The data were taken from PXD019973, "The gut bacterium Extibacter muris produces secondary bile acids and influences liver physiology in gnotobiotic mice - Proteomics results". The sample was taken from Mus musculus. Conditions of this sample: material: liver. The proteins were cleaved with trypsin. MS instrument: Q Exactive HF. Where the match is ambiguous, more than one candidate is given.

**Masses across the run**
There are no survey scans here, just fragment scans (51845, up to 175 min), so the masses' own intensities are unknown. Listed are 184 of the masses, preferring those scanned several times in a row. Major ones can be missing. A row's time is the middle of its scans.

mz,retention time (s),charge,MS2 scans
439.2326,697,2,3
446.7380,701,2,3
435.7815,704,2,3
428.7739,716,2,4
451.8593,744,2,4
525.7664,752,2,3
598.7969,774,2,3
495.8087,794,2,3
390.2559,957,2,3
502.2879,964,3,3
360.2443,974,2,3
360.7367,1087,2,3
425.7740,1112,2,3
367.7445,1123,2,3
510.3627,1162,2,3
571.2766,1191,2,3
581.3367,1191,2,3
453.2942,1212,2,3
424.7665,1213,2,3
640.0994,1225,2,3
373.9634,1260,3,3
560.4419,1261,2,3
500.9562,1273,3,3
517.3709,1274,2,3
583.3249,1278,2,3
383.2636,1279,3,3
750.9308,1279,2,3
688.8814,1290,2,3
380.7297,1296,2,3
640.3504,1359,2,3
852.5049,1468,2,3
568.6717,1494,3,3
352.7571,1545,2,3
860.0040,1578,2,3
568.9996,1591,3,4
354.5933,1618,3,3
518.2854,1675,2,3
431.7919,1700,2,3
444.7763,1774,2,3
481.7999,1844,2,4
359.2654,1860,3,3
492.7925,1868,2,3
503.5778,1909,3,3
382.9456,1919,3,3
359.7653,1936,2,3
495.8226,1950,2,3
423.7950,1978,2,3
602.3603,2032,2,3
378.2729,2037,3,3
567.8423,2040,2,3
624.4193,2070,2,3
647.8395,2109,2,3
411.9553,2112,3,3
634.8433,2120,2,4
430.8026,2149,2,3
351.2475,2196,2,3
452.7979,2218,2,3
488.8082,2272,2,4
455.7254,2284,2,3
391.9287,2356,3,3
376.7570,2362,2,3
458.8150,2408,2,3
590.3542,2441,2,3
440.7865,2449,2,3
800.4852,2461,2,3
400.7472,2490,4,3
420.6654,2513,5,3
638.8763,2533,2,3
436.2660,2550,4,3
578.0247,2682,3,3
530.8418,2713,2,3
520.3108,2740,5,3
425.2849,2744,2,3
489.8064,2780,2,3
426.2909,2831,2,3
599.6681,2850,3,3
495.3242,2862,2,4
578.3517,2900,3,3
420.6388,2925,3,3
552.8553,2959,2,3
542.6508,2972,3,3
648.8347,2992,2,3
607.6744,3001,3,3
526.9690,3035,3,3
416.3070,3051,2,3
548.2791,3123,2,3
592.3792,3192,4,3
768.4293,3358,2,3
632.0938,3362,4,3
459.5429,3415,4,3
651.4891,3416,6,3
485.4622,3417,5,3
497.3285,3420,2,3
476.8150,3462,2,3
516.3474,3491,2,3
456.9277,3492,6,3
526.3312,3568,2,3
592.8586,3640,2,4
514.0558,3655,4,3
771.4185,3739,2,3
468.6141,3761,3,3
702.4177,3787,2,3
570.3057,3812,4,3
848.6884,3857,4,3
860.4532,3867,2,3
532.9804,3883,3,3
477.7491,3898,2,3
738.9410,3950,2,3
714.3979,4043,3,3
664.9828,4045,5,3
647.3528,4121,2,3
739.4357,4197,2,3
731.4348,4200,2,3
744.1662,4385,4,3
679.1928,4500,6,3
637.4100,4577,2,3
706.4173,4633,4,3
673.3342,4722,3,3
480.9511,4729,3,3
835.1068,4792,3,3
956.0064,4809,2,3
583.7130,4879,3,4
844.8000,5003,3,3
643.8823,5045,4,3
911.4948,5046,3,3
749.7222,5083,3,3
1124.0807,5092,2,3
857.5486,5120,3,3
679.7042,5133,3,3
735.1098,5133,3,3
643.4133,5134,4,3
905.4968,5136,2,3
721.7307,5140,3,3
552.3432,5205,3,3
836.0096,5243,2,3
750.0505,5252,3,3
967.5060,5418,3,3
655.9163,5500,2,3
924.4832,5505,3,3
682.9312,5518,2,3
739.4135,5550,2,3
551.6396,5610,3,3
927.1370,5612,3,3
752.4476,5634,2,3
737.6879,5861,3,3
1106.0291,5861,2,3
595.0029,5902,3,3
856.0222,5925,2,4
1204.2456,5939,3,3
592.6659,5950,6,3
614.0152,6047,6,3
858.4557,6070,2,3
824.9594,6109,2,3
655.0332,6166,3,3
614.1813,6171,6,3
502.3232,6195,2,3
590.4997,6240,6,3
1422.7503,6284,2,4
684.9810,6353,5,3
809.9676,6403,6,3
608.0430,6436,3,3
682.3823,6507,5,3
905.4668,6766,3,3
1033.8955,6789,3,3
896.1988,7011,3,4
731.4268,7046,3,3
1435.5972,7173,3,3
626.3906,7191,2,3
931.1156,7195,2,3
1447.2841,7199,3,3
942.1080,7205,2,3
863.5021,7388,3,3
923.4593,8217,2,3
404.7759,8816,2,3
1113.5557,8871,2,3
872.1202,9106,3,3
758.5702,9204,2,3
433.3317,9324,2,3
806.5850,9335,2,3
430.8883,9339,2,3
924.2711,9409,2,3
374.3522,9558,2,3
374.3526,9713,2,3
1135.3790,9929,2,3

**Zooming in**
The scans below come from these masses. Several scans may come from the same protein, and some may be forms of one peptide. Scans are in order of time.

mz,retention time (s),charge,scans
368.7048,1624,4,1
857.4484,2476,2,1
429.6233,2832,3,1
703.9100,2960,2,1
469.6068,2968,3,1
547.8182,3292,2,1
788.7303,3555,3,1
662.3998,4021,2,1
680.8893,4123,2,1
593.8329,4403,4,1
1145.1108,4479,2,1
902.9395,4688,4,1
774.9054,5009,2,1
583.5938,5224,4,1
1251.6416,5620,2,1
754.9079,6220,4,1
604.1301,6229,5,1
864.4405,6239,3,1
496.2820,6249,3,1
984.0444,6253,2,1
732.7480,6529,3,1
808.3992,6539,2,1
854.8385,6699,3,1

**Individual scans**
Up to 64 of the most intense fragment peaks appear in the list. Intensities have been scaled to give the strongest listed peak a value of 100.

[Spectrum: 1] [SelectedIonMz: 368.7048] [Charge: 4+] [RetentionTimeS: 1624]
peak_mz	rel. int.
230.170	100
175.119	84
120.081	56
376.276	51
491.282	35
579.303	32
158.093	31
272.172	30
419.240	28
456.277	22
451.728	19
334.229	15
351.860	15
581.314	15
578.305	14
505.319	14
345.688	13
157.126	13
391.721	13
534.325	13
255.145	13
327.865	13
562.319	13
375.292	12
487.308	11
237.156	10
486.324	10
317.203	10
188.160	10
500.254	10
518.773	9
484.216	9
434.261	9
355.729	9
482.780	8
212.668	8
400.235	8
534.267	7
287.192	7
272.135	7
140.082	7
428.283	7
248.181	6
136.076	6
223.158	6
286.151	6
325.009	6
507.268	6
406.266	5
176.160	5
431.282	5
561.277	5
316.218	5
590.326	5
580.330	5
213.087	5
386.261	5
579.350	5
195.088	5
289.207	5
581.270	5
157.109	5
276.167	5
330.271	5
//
Ranked matches:
1. [+229.1629]-SRPPDRDFPR: 0.99
Source protein: Serine hydrolase BPHL (Bphl, Q8R164)
What each peak is: [(120.081, "imm. F"), (157.109, "y1-H2O"), (158.093, "y1-NH3"), (175.119, "y1"), (213.087, "internal-PD"), (230.170, "cleaved tag"), (237.156, "b2²⁺"), (255.145, "y2-NH3"), (272.135, "internal-DR"), (272.172, "y2"), (289.207, "a1"), (317.203, "b1"), (345.688, "y5²⁺"), (351.860, "b7³⁺"), (391.721, "b5²⁺"), (419.240, "y3"), (451.728, "y7²⁺"), (456.277, "b2-NH3"), (484.216, "internal-PDRD"), (500.254, "y8²⁺"), (518.773, "b7-NH3²⁺"), (534.267, "y4"), (578.305, "y9²⁺"), (581.270, "internal-PPDRD")]

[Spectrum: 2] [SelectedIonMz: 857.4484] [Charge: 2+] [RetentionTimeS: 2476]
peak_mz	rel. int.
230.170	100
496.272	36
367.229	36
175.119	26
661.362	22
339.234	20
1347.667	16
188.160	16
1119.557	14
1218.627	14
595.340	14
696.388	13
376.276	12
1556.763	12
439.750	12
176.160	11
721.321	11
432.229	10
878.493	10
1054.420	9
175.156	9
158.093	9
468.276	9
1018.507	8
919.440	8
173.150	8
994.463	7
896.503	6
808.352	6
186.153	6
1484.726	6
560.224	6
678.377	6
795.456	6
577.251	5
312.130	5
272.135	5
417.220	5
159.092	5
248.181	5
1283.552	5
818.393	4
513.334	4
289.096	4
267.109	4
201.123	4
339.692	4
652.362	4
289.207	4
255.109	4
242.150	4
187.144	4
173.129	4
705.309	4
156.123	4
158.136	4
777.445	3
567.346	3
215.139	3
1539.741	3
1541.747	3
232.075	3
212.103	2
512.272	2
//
Ranked matches:
1. [+229.1629]-HEVTVTLQC[+57.0215]AGNR: 0.99
Source protein: Sulfite oxidase, mitochondrial (Suox, Q8R086)
What each peak is: [(158.093, "y1-NH3"), (173.129, "internal-VT-CO"), (175.119, "y1"), (187.144, "internal-TL-CO"), (201.123, "internal-VT"), (215.139, "internal-TL"), (230.170, "cleaved tag"), (232.075, "internal-C[+57.0215]A"), (242.150, "internal-LQ"), (272.135, "y2-NH3"), (289.096, "internal-QC[+57.0215]"), (339.234, "a1"), (367.229, "b1"), (417.220, "y4"), (439.750, "b6-H2O²⁺"), (468.276, "a2"), (496.272, "b2"), (560.224, "y5-NH3"), (567.346, "a3"), (577.251, "y5"), (595.340, "b3"), (678.377, "b4-H2O"), (696.388, "b4"), (705.309, "y6"), (777.445, "b5-H2O"), (795.456, "b5"), (818.393, "y7"), (878.493, "b6-H2O"), (896.503, "b6"), (919.440, "y8"), (1018.507, "y9"), (1119.557, "y10"), (1218.627, "y11"), (1347.667, "y12")]

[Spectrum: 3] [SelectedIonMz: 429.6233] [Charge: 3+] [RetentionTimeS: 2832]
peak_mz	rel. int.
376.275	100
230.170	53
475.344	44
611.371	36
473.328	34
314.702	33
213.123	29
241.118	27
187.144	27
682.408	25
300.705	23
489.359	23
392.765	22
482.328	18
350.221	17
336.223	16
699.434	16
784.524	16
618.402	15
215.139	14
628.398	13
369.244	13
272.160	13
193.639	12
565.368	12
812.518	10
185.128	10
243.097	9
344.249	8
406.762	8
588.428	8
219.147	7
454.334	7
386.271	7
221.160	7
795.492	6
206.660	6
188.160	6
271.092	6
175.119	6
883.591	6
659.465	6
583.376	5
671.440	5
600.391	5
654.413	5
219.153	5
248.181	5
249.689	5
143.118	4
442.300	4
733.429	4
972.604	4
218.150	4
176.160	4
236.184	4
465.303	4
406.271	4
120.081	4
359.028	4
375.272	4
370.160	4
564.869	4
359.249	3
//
Ranked matches:
1. [+229.1629]-RIEAIVK[+229.1629]: 0.99
Source protein: NADH dehydrogenase [ubiquinone] flavoprotein 2, mitochondrial (Ndufv2, Q9D6J6)
What each peak is: [(185.128, "internal-AI"), (193.639, "b1²⁺"), (230.170, "cleaved tag"), (314.702, "b3²⁺"), (350.221, "b4²⁺"), (359.249, "y1-NH3"), (376.275, "y1"), (386.271, "b1"), (406.762, "b5²⁺"), (475.344, "y2"), (482.328, "b2-NH3"), (588.428, "y3"), (611.371, "b3-NH3"), (628.398, "b3"), (659.465, "y4"), (671.440, "a4"), (682.408, "b4-NH3"), (699.434, "b4"), (784.524, "a5"), (795.492, "b5-NH3"), (812.518, "b5")]

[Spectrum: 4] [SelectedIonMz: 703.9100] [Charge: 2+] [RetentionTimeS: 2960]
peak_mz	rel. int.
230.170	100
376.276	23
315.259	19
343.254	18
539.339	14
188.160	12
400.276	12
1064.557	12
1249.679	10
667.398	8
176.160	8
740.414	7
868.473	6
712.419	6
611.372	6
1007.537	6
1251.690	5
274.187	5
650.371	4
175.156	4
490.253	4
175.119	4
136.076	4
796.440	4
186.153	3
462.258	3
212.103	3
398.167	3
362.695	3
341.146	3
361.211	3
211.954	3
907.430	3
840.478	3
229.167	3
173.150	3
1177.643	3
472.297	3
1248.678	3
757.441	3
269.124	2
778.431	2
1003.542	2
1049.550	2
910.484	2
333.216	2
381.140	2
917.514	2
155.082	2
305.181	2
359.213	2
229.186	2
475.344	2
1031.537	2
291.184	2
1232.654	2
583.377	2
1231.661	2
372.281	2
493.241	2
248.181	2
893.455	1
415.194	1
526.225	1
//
Ranked matches:
1. [+229.1629]-LGPNEQYK[+229.1629]: 0.90
Source protein: Cytochrome c oxidase subunit NDUFA4 (Ndufa4, Q62425)
What each peak is: [(136.076, "imm. Y"), (230.170, "cleaved tag"), (269.124, "internal-GPN"), (315.259, "a1"), (341.146, "internal-PNE"), (343.254, "b1"), (372.281, "a2"), (376.276, "y1"), (398.167, "internal-GPNE"), (400.276, "b2"), (539.339, "y2"), (583.377, "a4"), (611.372, "b4"), (650.371, "y3-NH3"), (667.398, "y3"), (712.419, "a5"), (740.414, "b5"), (778.431, "y4-H2O"), (796.440, "y4"), (840.478, "a6"), (868.473, "b6"), (893.455, "y5-NH3"), (910.484, "y5"), (1003.542, "a7"), (1007.537, "y6"), (1031.537, "b7"), (1064.557, "y7")]

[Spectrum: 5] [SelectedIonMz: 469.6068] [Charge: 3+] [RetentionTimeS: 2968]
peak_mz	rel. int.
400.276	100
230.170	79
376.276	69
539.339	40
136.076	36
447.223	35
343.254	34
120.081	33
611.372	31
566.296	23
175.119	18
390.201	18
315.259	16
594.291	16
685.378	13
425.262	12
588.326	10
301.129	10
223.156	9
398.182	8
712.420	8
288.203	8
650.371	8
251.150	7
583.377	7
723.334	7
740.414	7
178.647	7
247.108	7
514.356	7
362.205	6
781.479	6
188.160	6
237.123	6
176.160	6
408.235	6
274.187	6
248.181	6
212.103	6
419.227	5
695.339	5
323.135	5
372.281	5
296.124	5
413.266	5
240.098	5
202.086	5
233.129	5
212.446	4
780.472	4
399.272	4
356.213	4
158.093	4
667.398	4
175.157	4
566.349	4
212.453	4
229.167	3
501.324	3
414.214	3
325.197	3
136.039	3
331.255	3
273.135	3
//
The same neutral mass as scan 4, at another charge and at about the same time. Shared peaks include scan 4's b1, b2, b4, b5, y1, y2 and y3.
Ranked matches:
1. [+229.1629]-LGPNEQYK[+229.1629]: 0.99
Source protein: Cytochrome c oxidase subunit NDUFA4 (Ndufa4, Q62425)
What each peak is: [(136.076, "imm. Y"), (212.103, "internal-PN"), (230.170, "cleaved tag"), (315.259, "a1"), (343.254, "b1"), (372.281, "a2"), (376.276, "y1"), (400.276, "b2"), (539.339, "y2"), (583.377, "a4"), (611.372, "b4"), (650.371, "y3-NH3"), (667.398, "y3"), (712.420, "a5"), (740.414, "b5")]

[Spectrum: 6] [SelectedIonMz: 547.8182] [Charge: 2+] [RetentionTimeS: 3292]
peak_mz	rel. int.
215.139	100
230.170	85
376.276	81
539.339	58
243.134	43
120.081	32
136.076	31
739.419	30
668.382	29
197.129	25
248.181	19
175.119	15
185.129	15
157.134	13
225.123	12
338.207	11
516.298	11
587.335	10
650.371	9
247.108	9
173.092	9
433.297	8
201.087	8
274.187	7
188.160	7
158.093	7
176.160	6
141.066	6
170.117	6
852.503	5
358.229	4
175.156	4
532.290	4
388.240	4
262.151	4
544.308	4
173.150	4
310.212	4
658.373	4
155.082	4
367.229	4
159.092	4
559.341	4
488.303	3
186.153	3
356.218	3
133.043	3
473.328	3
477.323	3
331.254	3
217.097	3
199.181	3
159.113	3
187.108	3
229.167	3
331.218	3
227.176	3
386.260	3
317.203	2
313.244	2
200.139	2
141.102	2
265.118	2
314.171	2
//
Ranked matches:
1. ELLAEYK[+229.1629]: 0.98
Source protein: Sulfite oxidase, mitochondrial (Suox, Q8R086)
What each peak is: [(136.076, "imm. Y"), (157.134, "internal-LA-CO"), (173.092, "internal-AE-CO"), (185.129, "internal-LA"), (199.181, "internal-LL-CO"), (201.087, "internal-AE"), (215.139, "a2"), (225.123, "b2-H2O"), (227.176, "internal-LL"), (230.170, "cleaved tag"), (243.134, "b2"), (314.171, "internal-LAE"), (338.207, "b3-H2O"), (356.218, "b3"), (376.276, "y1"), (539.339, "y2"), (650.371, "y3-H2O"), (668.382, "y3"), (739.419, "y4"), (852.503, "y5")]

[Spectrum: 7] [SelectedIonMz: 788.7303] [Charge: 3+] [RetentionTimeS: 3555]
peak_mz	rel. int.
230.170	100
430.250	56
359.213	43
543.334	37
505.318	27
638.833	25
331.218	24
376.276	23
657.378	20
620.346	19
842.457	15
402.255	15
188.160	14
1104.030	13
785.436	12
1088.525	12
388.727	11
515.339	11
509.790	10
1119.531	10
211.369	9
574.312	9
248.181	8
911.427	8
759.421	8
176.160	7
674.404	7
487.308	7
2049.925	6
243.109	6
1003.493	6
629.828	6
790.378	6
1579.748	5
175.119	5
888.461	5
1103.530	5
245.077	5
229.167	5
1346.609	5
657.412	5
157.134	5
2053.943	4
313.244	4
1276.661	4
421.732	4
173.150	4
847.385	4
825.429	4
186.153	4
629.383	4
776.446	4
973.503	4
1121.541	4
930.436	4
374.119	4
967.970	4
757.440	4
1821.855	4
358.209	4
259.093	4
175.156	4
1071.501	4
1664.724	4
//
Ranked matches:
1. [+229.1629]-EAINQGMDEELERDEK[+229.1629]: 0.99
Source protein: Pyruvate dehydrogenase E1 component subunit beta, mitochondrial (Pdhb, Q9D051)
What each peak is: [(230.170, "cleaved tag"), (243.109, "internal-NQ"), (245.077, "internal-DE"), (259.093, "internal-EE"), (331.218, "a1"), (359.213, "b1"), (374.119, "internal-DEE"), (376.276, "y1"), (388.727, "y4²⁺"), (402.255, "a2"), (430.250, "b2"), (487.308, "y2-H2O"), (505.318, "y2"), (509.790, "y6²⁺"), (515.339, "a3"), (543.334, "b3"), (574.312, "y7²⁺"), (620.346, "y3"), (629.383, "a4"), (629.828, "y8-H2O²⁺"), (638.833, "y8²⁺"), (657.378, "b4"), (757.440, "a5"), (759.421, "y4-NH3"), (776.446, "y4"), (785.436, "b5"), (790.378, "y11²⁺"), (825.429, "b6-NH3"), (842.457, "b6"), (888.461, "y5-NH3"), (911.427, "y13²⁺"), (930.436, "b14²⁺"), (967.970, "y14²⁺"), (973.503, "b7"), (1003.493, "y15²⁺"), (1071.501, "b8-NH3"), (1088.525, "b8"), (1276.661, "y8"), (1346.609, "b10"), (1579.748, "y11"), (1821.855, "y13")]

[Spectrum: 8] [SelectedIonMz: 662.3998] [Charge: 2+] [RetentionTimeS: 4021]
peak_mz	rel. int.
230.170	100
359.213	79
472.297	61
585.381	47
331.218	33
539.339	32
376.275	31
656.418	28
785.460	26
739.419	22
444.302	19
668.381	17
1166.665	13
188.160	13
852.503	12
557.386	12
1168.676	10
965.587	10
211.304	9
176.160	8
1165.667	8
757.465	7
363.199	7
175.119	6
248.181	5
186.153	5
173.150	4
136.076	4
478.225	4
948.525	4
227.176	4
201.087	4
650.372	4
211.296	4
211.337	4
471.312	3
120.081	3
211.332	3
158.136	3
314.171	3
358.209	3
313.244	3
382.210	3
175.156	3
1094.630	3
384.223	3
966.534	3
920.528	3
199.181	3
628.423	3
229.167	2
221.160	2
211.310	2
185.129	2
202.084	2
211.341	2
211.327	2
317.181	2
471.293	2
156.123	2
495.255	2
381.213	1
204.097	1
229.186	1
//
Relative to scan 6, this peptide measures about 229.16 Da heavier. The peaks in common include that scan's y1, y2, y3, y4 and y5. Moved by the same mass: scan 6's b2 to 472.297, b3 to 585.381.
Ranked matches:
1. [+229.1629]-ELLAEYK[+229.1629]: 0.99
Source protein: Sulfite oxidase, mitochondrial (Suox, Q8R086)
What each peak is: [(136.076, "imm. Y"), (185.129, "internal-LA"), (199.181, "internal-LL-CO"), (201.087, "internal-AE"), (227.176, "internal-LL"), (230.170, "cleaved tag"), (314.171, "internal-LAE"), (331.218, "a1"), (359.213, "b1"), (376.275, "y1"), (444.302, "a2"), (472.297, "b2"), (539.339, "y2"), (557.386, "a3"), (585.381, "b3"), (628.423, "a4"), (650.372, "y3-H2O"), (656.418, "b4"), (668.381, "y3"), (739.419, "y4"), (757.465, "a5"), (785.460, "b5"), (852.503, "y5"), (920.528, "a6"), (948.525, "b6"), (965.587, "y6")]

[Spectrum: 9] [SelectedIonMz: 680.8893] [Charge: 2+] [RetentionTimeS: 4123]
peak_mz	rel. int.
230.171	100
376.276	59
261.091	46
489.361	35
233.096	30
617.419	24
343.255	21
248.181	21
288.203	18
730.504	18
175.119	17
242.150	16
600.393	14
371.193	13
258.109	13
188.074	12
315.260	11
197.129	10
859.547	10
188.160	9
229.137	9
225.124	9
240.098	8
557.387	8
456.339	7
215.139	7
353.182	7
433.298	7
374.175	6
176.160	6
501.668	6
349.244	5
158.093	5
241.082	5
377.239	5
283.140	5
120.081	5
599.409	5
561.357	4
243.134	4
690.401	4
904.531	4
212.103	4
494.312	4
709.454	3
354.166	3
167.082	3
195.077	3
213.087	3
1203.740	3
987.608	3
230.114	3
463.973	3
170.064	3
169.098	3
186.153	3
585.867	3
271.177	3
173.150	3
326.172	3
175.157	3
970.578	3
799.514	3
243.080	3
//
Ranked matches:
1. MELQEIQLK[+229.1629]: 0.50
2. MEIQEIQLK[+229.1629]: 0.50
The sequence fits with Ile and with Leu.
Source protein: Tropomyosin alpha-1 chain (Tpm1, P58771) (or a close relative)
What each peak is, taking the likeliest candidate: [(230.171, "cleaved tag"), (233.096, "a2"), (243.080, "b2-H2O"), (261.091, "b2"), (353.182, "internal-ELQ-H2O"), (371.193, "internal-ELQ"), (374.175, "b3"), (376.276, "y1"), (489.361, "y2"), (599.409, "y3-H2O"), (600.393, "y3-NH3"), (617.419, "y3"), (730.504, "y4"), (859.547, "y5"), (970.578, "y6-NH3"), (987.608, "y6")]

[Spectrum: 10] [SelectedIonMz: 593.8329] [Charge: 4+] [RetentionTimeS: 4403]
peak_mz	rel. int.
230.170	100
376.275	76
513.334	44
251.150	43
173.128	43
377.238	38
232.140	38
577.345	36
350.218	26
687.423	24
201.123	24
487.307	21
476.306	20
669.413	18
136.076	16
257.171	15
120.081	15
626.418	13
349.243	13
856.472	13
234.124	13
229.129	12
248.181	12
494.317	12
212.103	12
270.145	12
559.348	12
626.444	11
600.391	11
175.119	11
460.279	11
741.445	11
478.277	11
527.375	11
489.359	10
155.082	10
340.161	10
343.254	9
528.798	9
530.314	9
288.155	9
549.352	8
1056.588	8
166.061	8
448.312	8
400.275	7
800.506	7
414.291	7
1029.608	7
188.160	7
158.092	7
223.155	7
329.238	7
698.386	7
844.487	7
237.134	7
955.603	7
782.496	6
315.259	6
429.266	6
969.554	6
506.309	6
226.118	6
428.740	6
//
Ranked matches:
1. LHVVGAPGGQSLSLSLDDLHK[+229.1629]: 0.99
Source protein: Sulfite oxidase, mitochondrial (Suox, Q8R086)
What each peak is: [(212.103, "internal-PGG"), (223.155, "a2"), (226.118, "internal-GAP"), (230.170, "cleaved tag"), (251.150, "b2"), (257.171, "y2²⁺"), (270.145, "internal-SLS-H2O"), (288.155, "internal-SLS"), (340.161, "internal-PGGQ"), (350.218, "b3"), (376.275, "y1"), (428.740, "y5²⁺"), (506.309, "b5"), (513.334, "y2"), (528.798, "y7²⁺"), (549.352, "a6"), (577.345, "b6"), (626.418, "y3"), (741.445, "y4"), (856.472, "y5"), (969.554, "y6"), (1056.588, "y7")]

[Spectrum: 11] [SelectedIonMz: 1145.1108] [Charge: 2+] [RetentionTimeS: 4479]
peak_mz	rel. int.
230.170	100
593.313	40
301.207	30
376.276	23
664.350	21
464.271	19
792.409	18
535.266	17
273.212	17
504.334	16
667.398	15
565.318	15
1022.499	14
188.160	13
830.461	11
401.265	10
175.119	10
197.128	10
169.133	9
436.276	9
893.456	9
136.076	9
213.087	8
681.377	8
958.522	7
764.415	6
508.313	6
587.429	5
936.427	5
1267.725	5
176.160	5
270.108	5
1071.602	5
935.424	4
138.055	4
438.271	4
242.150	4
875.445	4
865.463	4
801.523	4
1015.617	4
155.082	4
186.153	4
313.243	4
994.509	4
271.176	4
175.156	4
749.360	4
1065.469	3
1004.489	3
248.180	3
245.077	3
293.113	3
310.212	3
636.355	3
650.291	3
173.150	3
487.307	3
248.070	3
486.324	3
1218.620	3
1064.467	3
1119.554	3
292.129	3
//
Ranked matches:
1. [+229.1629]-AYEAQTEPVLQYYQK[+229.1629]: 0.99
Source protein: GTP:AMP phosphotransferase AK3, mitochondrial (Ak3, Q9WTP7)
What each peak is: [(136.076, "imm. Y"), (169.133, "internal-PV-CO"), (197.128, "internal-PV"), (230.170, "cleaved tag"), (242.150, "internal-LQ"), (273.212, "a1"), (292.129, "internal-QY"), (293.113, "internal-YE"), (301.207, "b1"), (310.212, "internal-PVL"), (376.276, "y1"), (436.276, "a2"), (438.271, "internal-PVLQ"), (464.271, "b2"), (486.324, "y2-H2O"), (487.307, "y2-NH3"), (504.334, "y2"), (565.318, "a3"), (593.313, "b3"), (636.355, "a4"), (664.350, "b4"), (667.398, "y3"), (764.415, "a5"), (792.409, "b5"), (830.461, "y4"), (865.463, "a6"), (875.445, "b6-H2O"), (893.456, "b6"), (958.522, "y5"), (994.509, "a7"), (1004.489, "b7-H2O"), (1022.499, "b7"), (1071.602, "y6"), (1119.554, "b8"), (1218.620, "b9"), (1267.725, "y8")]

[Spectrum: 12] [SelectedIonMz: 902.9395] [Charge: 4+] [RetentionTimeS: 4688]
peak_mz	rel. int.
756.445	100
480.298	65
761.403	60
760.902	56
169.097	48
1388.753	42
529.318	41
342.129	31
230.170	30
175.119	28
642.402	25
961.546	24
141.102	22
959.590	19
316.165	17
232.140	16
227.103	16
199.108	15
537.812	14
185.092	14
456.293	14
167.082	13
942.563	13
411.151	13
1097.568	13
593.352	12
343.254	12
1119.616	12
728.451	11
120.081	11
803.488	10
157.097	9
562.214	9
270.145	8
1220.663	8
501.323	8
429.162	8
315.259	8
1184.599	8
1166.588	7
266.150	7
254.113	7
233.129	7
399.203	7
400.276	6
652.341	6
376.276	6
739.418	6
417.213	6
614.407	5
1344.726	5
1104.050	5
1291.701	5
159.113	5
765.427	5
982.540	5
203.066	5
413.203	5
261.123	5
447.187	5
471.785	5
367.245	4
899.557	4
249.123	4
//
Ranked matches: unidentified

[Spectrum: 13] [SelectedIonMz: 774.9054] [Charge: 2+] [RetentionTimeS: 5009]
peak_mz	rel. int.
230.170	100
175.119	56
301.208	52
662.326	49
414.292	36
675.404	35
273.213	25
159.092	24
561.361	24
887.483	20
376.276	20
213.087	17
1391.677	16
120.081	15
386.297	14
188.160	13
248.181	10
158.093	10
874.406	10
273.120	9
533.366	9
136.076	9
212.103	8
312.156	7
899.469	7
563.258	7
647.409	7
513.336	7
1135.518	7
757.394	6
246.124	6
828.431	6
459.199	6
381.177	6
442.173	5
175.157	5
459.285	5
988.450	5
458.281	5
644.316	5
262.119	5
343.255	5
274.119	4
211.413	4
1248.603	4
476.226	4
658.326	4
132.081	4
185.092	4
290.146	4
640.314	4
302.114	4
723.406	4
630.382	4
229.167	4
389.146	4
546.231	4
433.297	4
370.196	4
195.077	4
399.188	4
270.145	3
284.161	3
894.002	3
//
Ranked matches:
1. [+229.1629]-ALFNPDVSWDR: 0.99
Source protein: Cytochrome c oxidase subunit NDUFA4 (Ndufa4, Q62425)
What each peak is: [(120.081, "imm. F"), (158.093, "y1-NH3"), (159.092, "imm. W"), (175.119, "y1"), (185.092, "internal-PD-CO"), (212.103, "internal-NP"), (213.087, "internal-PD"), (230.170, "cleaved tag"), (246.124, "internal-SW-CO"), (262.119, "internal-FN"), (273.120, "y2-NH3"), (273.213, "a1"), (274.119, "internal-SW"), (290.146, "y2"), (301.208, "b1"), (302.114, "internal-WD"), (312.156, "internal-PDV"), (386.297, "a2"), (389.146, "internal-SWD"), (399.188, "internal-PDVS"), (414.292, "b2"), (459.199, "y3-NH3"), (476.226, "y3"), (533.366, "a3"), (546.231, "y4-NH3"), (561.361, "b3"), (563.258, "y4"), (644.316, "y5-H2O"), (647.409, "a4"), (662.326, "y5"), (675.404, "b4"), (874.406, "y7"), (887.483, "b6"), (988.450, "y8"), (1135.518, "y9"), (1248.603, "y10")]

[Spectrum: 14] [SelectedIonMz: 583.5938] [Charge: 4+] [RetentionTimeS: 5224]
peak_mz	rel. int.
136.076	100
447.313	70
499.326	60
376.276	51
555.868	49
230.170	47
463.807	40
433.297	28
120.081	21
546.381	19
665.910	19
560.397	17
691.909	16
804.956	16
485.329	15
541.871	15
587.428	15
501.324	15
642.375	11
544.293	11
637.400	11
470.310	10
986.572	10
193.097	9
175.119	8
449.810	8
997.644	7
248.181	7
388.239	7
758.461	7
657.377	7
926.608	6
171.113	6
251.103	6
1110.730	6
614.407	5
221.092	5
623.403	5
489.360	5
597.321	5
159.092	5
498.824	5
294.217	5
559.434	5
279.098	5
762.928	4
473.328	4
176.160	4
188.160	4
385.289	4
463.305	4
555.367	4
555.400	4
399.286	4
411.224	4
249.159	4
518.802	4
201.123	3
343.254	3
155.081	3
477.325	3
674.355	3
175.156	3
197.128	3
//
Ranked matches:
1. [+229.1629]-K[+229.1629]PLEALYGYDYLAK[+229.1629]: 0.99
Source protein: Serine hydrolase BPHL (Bphl, Q8R164)
What each peak is: [(136.076, "imm. Y"), (193.097, "internal-YG-CO"), (221.092, "internal-YG"), (230.170, "cleaved tag"), (251.103, "internal-YD-CO"), (279.098, "internal-YD"), (294.217, "b1²⁺"), (376.276, "y1"), (399.286, "b3²⁺"), (411.224, "internal-PLEA"), (447.313, "y2"), (463.807, "b4²⁺"), (499.326, "b5²⁺"), (555.868, "b6²⁺"), (559.434, "a1"), (560.397, "y3"), (587.428, "b1"), (637.400, "b7²⁺"), (665.910, "b8²⁺"), (804.956, "b10²⁺"), (926.608, "b4"), (997.644, "b5"), (1110.730, "b6")]

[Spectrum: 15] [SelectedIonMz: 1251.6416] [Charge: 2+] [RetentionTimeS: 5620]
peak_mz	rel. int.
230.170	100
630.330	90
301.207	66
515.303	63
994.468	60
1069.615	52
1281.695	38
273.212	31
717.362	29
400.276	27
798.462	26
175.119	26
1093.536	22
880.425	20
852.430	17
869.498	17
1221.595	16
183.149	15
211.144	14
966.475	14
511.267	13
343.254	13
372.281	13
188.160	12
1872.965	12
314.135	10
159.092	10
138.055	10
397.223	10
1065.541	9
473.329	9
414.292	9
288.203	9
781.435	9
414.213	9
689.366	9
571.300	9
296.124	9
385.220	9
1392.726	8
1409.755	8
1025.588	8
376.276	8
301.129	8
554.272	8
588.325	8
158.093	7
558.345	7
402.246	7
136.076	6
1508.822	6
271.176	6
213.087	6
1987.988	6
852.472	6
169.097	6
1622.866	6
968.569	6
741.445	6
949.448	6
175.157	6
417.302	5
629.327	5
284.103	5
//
Ranked matches:
1. [+229.1629]-AVDDSYNVQPDTVAPIWNLR: 0.99
Source protein: Sulfite oxidase, mitochondrial (Suox, Q8R086)
What each peak is: [(136.076, "imm. Y"), (158.093, "y1-NH3"), (159.092, "imm. W"), (169.097, "internal-AP"), (175.119, "y1"), (183.149, "internal-PI-CO"), (211.144, "internal-PI"), (213.087, "internal-PD"), (230.170, "cleaved tag"), (271.176, "y2-NH3"), (273.212, "a1"), (288.203, "y2"), (296.124, "internal-PDT-H2O"), (301.129, "internal-WN"), (301.207, "b1"), (314.135, "internal-PDT"), (372.281, "a2"), (385.220, "y3-NH3"), (397.223, "internal-PIW"), (400.276, "b2"), (402.246, "y3"), (414.213, "internal-IWN"), (511.267, "internal-PIWN"), (515.303, "b3"), (571.300, "y4-NH3"), (588.325, "y4"), (630.330, "b4"), (689.366, "a5"), (717.362, "b5"), (781.435, "y6-NH3"), (798.462, "y6"), (852.430, "a6"), (852.472, "y7-NH3"), (869.498, "y7"), (880.425, "b6"), (966.475, "a7"), (968.569, "y8"), (994.468, "b7"), (1065.541, "a8"), (1069.615, "y9"), (1093.536, "b8"), (1221.595, "b9"), (1281.695, "y11"), (1392.726, "y12-NH3"), (1409.755, "y12"), (1508.822, "y13"), (1622.866, "y14"), (1872.965, "y16"), (1987.988, "y17")]

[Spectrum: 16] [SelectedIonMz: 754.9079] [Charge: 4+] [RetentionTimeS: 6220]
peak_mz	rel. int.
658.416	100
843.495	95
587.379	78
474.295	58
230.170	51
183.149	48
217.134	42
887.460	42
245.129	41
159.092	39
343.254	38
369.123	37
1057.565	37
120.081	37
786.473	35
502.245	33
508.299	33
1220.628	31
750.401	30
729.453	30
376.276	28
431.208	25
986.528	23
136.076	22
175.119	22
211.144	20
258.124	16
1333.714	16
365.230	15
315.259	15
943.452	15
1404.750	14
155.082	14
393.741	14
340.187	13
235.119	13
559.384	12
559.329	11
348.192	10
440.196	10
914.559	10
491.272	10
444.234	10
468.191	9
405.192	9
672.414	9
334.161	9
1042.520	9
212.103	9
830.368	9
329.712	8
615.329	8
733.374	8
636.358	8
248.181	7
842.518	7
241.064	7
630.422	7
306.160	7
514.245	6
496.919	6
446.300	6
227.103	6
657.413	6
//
Ranked matches:
1. [+229.1629]-LMLAAGGPLEPFWALYAVHNQPHVR: 0.99
Source protein: Sulfite oxidase, mitochondrial (Suox, Q8R086)
What each peak is: [(120.081, "imm. F"), (136.076, "imm. Y"), (155.082, "internal-GP"), (159.092, "imm. W"), (175.119, "y1"), (183.149, "internal-PL-CO"), (211.144, "internal-PL"), (212.103, "internal-GGP"), (217.134, "internal-PF-CO"), (227.103, "internal-EP"), (230.170, "cleaved tag"), (235.119, "internal-PH"), (245.129, "internal-PF"), (258.124, "internal-WA"), (315.259, "a1"), (340.187, "internal-PLE"), (343.254, "b1"), (348.192, "internal-ALY"), (405.192, "internal-FWA"), (431.208, "internal-PFW"), (444.234, "y7²⁺"), (446.300, "a2"), (474.295, "b2"), (491.272, "y4-NH3"), (502.245, "internal-PFWA"), (508.299, "y4"), (559.384, "a3"), (587.379, "b3"), (615.329, "internal-PFWAL"), (630.422, "a4"), (636.358, "y5"), (658.416, "b4"), (729.453, "b5"), (733.374, "y6-NH3"), (750.401, "y6"), (786.473, "b6"), (843.495, "b7"), (887.460, "y7"), (986.528, "y8"), (1057.565, "y9"), (1220.628, "y10"), (1333.714, "y11"), (1404.750, "y12")]

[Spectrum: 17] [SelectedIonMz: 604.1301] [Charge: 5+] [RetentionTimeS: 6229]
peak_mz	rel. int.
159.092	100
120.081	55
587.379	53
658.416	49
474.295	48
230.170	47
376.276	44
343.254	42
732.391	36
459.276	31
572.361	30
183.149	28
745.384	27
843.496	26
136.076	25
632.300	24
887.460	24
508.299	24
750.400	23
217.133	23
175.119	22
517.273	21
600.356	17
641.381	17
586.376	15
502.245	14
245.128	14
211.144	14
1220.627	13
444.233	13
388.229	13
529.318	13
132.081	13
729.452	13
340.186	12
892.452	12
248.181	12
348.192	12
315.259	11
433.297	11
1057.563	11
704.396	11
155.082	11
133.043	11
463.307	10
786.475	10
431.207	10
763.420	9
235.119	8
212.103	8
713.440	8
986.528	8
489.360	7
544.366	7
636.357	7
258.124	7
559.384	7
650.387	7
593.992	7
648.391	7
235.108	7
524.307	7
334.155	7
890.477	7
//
Same neutral mass as scan 16, at another charge and at about the same time. The peaks in common include scan 16's y4, y5, y6, y7, y7²⁺, y8, y9 and y10.
Ranked matches:
1. [+229.1629]-LMLAAGGPLEPFWALYAVHNQPHVR: 0.99
Source protein: Sulfite oxidase, mitochondrial (Suox, Q8R086)
What each peak is: [(120.081, "imm. F"), (136.076, "imm. Y"), (155.082, "internal-GP"), (159.092, "imm. W"), (175.119, "y1"), (183.149, "internal-PL-CO"), (211.144, "internal-PL"), (212.103, "internal-GGP"), (217.133, "internal-PF-CO"), (230.170, "cleaved tag"), (235.108, "internal-YA"), (235.119, "internal-PH"), (245.128, "internal-PF"), (258.124, "internal-WA"), (315.259, "a1"), (334.155, "internal-FW"), (340.186, "internal-PLE"), (343.254, "b1"), (348.192, "internal-ALY"), (431.207, "internal-PFW"), (444.233, "y7²⁺"), (474.295, "b2"), (502.245, "internal-PFWA"), (508.299, "y4"), (559.384, "a3"), (587.379, "b3"), (636.357, "y5"), (658.416, "b4"), (729.452, "b5"), (750.400, "y6"), (786.475, "b6"), (843.496, "b7"), (887.460, "y7"), (986.528, "y8"), (1057.563, "y9"), (1220.627, "y10")]
Looks chimeric with: [+229.1629]-TGALC[+57.0215]WFLDEAAAR (3+, m/z 603.98): y4 388.229, b3 459.276, y5 517.273, b4 572.361, y6 632.300, b5 732.391, y7 745.384, y8 892.452

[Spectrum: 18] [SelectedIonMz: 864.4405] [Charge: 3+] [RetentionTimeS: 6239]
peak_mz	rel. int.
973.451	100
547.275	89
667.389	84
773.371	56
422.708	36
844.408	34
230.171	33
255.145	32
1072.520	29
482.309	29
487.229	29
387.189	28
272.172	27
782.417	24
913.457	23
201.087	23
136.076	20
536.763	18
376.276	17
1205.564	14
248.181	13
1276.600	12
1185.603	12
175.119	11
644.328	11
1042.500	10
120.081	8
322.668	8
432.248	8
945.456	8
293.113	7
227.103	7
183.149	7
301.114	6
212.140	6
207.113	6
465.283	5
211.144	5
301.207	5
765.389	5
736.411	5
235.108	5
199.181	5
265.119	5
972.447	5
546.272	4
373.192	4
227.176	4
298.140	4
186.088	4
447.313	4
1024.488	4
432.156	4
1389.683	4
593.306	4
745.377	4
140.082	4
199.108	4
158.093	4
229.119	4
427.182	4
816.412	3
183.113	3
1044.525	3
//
Ranked matches:
1. [+229.1629]-AMDPEAEVLLAYEM[+15.9949]N[+0.9840]GQPLPR at M+1: 0.90
Source protein: Sulfite oxidase, mitochondrial (Suox, Q8R086)
What each peak is: [(136.076, "imm. Y"), (158.093, "y1-NH3"), (175.119, "y1"), (183.149, "internal-PL-CO"), (186.088, "internal-GQ"), (199.108, "internal-PE-CO"), (199.181, "internal-LL-CO"), (201.087, "internal-EA"), (207.113, "internal-AY-CO"), (211.144, "internal-PL"), (227.103, "internal-PE"), (227.176, "internal-LL"), (229.119, "internal-EV"), (230.171, "cleaved tag"), (235.108, "internal-AY"), (255.145, "y2-NH3"), (265.119, "internal-YE-CO"), (272.172, "y2"), (293.113, "internal-YE"), (298.140, "internal-PEA"), (301.114, "internal-N[+0.9840]GQ"), (301.207, "b1"), (427.182, "internal-PEAE"), (432.248, "b2"), (465.283, "y4-NH3"), (482.309, "y4"), (547.275, "b3"), (644.328, "b4"), (667.389, "y6"), (745.377, "a5"), (765.389, "y7-NH3"), (773.371, "b5"), (782.417, "y7"), (816.412, "a6"), (844.408, "b6"), (945.456, "a7"), (973.451, "b7"), (1044.525, "a8"), (1072.520, "b8"), (1185.603, "b9")]

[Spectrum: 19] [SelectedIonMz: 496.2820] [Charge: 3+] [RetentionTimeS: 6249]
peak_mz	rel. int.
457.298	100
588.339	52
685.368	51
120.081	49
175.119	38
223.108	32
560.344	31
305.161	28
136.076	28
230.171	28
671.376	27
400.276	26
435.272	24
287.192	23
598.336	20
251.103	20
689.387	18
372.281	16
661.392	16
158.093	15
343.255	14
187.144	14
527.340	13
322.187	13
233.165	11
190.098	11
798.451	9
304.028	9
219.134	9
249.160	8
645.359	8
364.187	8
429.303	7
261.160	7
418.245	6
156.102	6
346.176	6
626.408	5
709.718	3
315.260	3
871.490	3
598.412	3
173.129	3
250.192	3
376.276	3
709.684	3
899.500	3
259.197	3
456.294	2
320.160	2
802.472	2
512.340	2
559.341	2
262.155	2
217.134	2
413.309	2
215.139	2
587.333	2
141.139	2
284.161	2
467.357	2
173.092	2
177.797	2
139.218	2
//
Ranked matches:
1. [+229.1629]-GLGMTLSYLFR: 0.99
Source protein: NADH dehydrogenase [ubiquinone] iron-sulfur protein 8, mitochondrial (Ndufs8, Q8K3J1)
What each peak is: [(120.081, "imm. F"), (136.076, "imm. Y"), (158.093, "y1-NH3"), (175.119, "y1"), (187.144, "internal-TL-CO"), (215.139, "internal-TL"), (223.108, "internal-SY-CO"), (230.171, "cleaved tag"), (233.165, "internal-LF-CO"), (251.103, "internal-SY"), (259.197, "a1"), (261.160, "internal-LF"), (287.192, "b1"), (305.161, "y2-NH3"), (322.187, "y2"), (346.176, "internal-LSY-H2O"), (364.187, "internal-LSY"), (372.281, "a2"), (400.276, "b2"), (418.245, "y3-NH3"), (429.303, "a3"), (435.272, "y3"), (457.298, "b3"), (560.344, "a4"), (588.339, "b4"), (598.336, "y4"), (661.392, "a5"), (671.376, "b5-H2O"), (685.368, "y5"), (689.387, "b5"), (798.451, "y6"), (802.472, "b6"), (871.490, "b7-H2O"), (899.500, "y7")]

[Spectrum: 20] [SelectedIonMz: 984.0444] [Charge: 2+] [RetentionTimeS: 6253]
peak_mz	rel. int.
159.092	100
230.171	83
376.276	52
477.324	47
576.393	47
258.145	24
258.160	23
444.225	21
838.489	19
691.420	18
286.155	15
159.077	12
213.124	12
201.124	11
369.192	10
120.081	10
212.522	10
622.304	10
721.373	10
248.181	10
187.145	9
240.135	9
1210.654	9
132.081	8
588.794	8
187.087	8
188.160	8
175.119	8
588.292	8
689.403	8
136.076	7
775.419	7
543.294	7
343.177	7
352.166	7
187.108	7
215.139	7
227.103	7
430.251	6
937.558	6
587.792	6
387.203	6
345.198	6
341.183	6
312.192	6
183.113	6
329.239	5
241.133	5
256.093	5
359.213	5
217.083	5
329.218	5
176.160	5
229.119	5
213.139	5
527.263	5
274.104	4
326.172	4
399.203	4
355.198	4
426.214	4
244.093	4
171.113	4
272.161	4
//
Ranked matches:
1. TGVWVTLGSEVFDVTK[+229.1629]: 0.90
Source protein: Sulfite oxidase, mitochondrial (Suox, Q8R086)
What each peak is: [(120.081, "imm. F"), (159.077, "b2"), (159.092, "imm. W"), (171.113, "internal-LG"), (183.113, "internal-VT-H2O"), (187.145, "internal-TL-CO"), (201.124, "internal-VT"), (215.139, "internal-TL"), (217.083, "internal-SE"), (229.119, "internal-EV"), (230.171, "cleaved tag"), (240.135, "b3-H2O"), (256.093, "internal-GSE-H2O"), (258.145, "b3"), (258.160, "internal-VW-CO"), (272.161, "internal-TLG"), (274.104, "internal-GSE"), (286.155, "internal-VW"), (343.177, "internal-GVW"), (369.192, "internal-WVT-H2O"), (376.276, "y1"), (387.203, "internal-WVT"), (426.214, "b4-H2O"), (444.225, "b4"), (477.324, "y2"), (543.294, "b5"), (576.393, "y3"), (691.420, "y4"), (838.489, "y5"), (937.558, "y6"), (1210.654, "y9")]

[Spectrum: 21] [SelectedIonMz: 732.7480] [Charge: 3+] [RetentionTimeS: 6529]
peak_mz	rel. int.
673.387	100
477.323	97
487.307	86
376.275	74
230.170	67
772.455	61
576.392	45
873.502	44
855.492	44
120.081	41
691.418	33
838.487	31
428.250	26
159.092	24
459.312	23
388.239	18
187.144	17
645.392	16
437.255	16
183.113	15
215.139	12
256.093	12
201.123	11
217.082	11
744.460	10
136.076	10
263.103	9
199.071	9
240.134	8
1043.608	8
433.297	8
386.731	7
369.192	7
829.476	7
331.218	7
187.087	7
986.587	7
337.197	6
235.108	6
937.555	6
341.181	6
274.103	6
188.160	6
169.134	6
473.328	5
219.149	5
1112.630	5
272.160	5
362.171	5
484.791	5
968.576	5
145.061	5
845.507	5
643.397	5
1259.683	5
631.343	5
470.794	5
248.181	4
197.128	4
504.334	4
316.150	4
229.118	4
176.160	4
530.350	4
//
Relative to scan 20, the neutral mass is about 229.15 Da heavier. Shared peaks include that scan's y1, y2, y3, y4, y5 and y6. Moved by the same mass: that scan's b4 to 673.387, b5 to 772.455.
Ranked matches:
1. [+229.1629]-TGVWVTLGSEVFDVTK[+229.1629]: 0.99
Source protein: Sulfite oxidase, mitochondrial (Suox, Q8R086)
What each peak is: [(120.081, "imm. F"), (145.061, "internal-GS"), (159.092, "imm. W"), (183.113, "internal-VT-H2O"), (187.144, "internal-TL-CO"), (197.128, "internal-TL-H2O"), (199.071, "internal-SE-H2O"), (201.123, "internal-VT"), (215.139, "internal-TL"), (217.082, "internal-SE"), (229.118, "internal-EV"), (230.170, "cleaved tag"), (235.108, "internal-FD-CO"), (256.093, "internal-GSE-H2O"), (263.103, "internal-FD"), (272.160, "internal-TLG"), (274.103, "internal-GSE"), (316.150, "internal-SEV"), (331.218, "b1"), (362.171, "internal-VFD"), (376.275, "y1"), (388.239, "b2"), (459.312, "a3"), (477.323, "y2"), (487.307, "b3"), (576.392, "y3"), (645.392, "a4"), (673.387, "b4"), (691.418, "y4"), (744.460, "a5"), (772.455, "b5"), (838.487, "y5"), (845.507, "a6"), (855.492, "b6-H2O"), (873.502, "b6"), (937.555, "y6"), (968.576, "b7-H2O"), (986.587, "b7"), (1043.608, "b8"), (1112.630, "b9-H2O"), (1259.683, "b10")]

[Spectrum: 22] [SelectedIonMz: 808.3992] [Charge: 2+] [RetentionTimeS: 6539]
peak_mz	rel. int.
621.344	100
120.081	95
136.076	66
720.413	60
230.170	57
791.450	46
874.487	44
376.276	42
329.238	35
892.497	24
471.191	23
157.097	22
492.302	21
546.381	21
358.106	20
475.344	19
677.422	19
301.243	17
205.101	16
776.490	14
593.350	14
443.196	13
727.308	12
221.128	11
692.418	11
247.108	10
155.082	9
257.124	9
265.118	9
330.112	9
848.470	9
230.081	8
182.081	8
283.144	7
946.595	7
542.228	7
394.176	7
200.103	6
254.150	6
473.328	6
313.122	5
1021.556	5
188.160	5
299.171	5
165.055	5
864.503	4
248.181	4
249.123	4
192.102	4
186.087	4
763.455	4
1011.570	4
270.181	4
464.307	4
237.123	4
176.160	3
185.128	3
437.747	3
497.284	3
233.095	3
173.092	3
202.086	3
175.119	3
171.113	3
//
Ranked matches:
1. [+229.1629]-VYEVATFYTMY: 0.99
Source protein: NADH dehydrogenase [ubiquinone] flavoprotein 2, mitochondrial (Ndufv2, Q9D6J6)
What each peak is: [(120.081, "imm. F"), (136.076, "imm. Y"), (155.082, "internal-AT-H2O"), (171.113, "internal-VA"), (173.092, "internal-AT"), (182.081, "y1"), (205.101, "internal-TM-CO"), (221.128, "internal-TF-CO"), (230.170, "cleaved tag"), (233.095, "internal-TM"), (237.123, "internal-YT-CO"), (247.108, "internal-YT-H2O"), (249.123, "internal-TF"), (265.118, "internal-YT"), (301.243, "a1"), (313.122, "y2"), (329.238, "b1"), (464.307, "a2"), (492.302, "b2"), (593.350, "a3"), (621.344, "b3"), (692.418, "a4"), (720.413, "b4"), (763.455, "a5"), (791.450, "b5"), (864.503, "a6"), (874.487, "b6-H2O"), (892.497, "b6"), (1021.556, "b7-H2O")]

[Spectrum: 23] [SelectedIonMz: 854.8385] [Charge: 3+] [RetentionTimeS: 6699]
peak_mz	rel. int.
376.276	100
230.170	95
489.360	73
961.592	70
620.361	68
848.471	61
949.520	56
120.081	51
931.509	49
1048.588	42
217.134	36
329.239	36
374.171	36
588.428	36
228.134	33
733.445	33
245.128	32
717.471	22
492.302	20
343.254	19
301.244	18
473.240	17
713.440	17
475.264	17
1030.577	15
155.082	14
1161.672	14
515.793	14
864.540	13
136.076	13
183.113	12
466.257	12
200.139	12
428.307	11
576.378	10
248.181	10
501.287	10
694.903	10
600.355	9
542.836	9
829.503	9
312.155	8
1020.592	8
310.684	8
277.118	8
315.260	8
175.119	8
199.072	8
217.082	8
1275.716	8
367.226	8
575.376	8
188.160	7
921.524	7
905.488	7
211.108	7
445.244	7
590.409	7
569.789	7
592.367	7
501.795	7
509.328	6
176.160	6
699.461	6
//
Ranked matches:
1. [+229.1629]-VYQIDTVINLNVPFEVIK[+229.1629]: 0.99
Source protein: GTP:AMP phosphotransferase AK3, mitochondrial (Ak3, Q9WTP7)
What each peak is: [(120.081, "imm. F"), (136.076, "imm. Y"), (199.072, "internal-DT-H2O"), (200.139, "internal-IN-CO"), (217.082, "internal-DT"), (217.134, "internal-PF-CO"), (228.134, "internal-IN"), (230.170, "cleaved tag"), (245.128, "internal-PF"), (277.118, "internal-FE"), (301.244, "a1"), (329.239, "b1"), (374.171, "internal-PFE"), (376.276, "y1"), (473.240, "internal-VPFE"), (489.360, "y2"), (492.302, "b2"), (588.428, "y3"), (592.367, "a3"), (620.361, "b3"), (699.461, "y4-H2O"), (717.471, "y4"), (733.445, "b4"), (848.471, "b5"), (864.540, "y5"), (921.524, "a6"), (931.509, "b6-H2O"), (949.520, "b6"), (961.592, "y6"), (1020.592, "a7"), (1030.577, "b7-H2O"), (1048.588, "b7"), (1161.672, "b8"), (1275.716, "b9")]

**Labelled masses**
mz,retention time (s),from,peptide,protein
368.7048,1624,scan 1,[+229.1629]-SRPPDRDFPR,Bphl
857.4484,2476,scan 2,[+229.1629]-HEVTVTLQC[+57.0215]AGNR,Suox
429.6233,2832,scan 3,[+229.1629]-RIEAIVK[+229.1629],Ndufv2
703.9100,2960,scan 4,[+229.1629]-LGPNEQYK[+229.1629],Ndufa4
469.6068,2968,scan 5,[+229.1629]-LGPNEQYK[+229.1629],Ndufa4
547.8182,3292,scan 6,ELLAEYK[+229.1629],Suox
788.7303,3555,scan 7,[+229.1629]-EAINQGMDEELERDEK[+229.1629],Pdhb
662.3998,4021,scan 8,[+229.1629]-ELLAEYK[+229.1629],Suox
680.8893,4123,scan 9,MELQEIQLK[+229.1629] (I or L uncertain),Tpm1 (or a close relative)
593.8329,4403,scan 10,LHVVGAPGGQSLSLSLDDLHK[+229.1629],Suox
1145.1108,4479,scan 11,[+229.1629]-AYEAQTEPVLQYYQK[+229.1629],Ak3
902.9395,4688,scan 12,not assigned,-
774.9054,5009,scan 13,[+229.1629]-ALFNPDVSWDR,Ndufa4
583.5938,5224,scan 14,[+229.1629]-K[+229.1629]PLEALYGYDYLAK[+229.1629],Bphl
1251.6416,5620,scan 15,[+229.1629]-AVDDSYNVQPDTVAPIWNLR,Suox
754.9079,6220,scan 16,[+229.1629]-LMLAAGGPLEPFWALYAVHNQPHVR,Suox
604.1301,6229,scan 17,[+229.1629]-LMLAAGGPLEPFWALYAVHNQPHVR,Suox
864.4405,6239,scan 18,[+229.1629]-AMDPEAEVLLAYEM[+15.9949]N[+0.9840]GQPLPR at M+1,Suox
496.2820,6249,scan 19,[+229.1629]-GLGMTLSYLFR,Ndufs8
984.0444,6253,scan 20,TGVWVTLGSEVFDVTK[+229.1629],Suox
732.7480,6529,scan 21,[+229.1629]-TGVWVTLGSEVFDVTK[+229.1629],Suox
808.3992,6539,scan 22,[+229.1629]-VYEVATFYTMY,Ndufv2
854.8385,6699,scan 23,[+229.1629]-VYQIDTVINLNVPFEVIK[+229.1629],Ak3

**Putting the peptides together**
- Scans 1 and 14: 2 peptides of Serine hydrolase BPHL (Bphl, Q8R164). These scans cover residues 102-111 and 191-204 of its 291 residues.
- Scans 2, 6, 8, 10, 15, 16, 17, 18, 20 and 21: 7 peptides of Sulfite oxidase, mitochondrial (Suox, Q8R086). These scans cover residues 99-114, 126-157, 233-253, 257-269, 340-360 and 511-530 of its 546 residues.
- Scans 3 and 22: 2 peptides of NADH dehydrogenase [ubiquinone] flavoprotein 2, mitochondrial (Ndufv2, Q9D6J6). These scans cover residues 61-67 and 111-121 of its 248 residues.
- Scans 4, 5 and 13: 2 peptides of Cytochrome c oxidase subunit NDUFA4 (Ndufa4, Q62425). These scans cover residues 37-47 and 57-64 of its 82 residues.
- Scans 11 and 23: 2 peptides of GTP:AMP phosphotransferase AK3, mitochondrial (Ak3, Q9WTP7). These scans cover residues 105-122 and 175-189 of its 227 residues.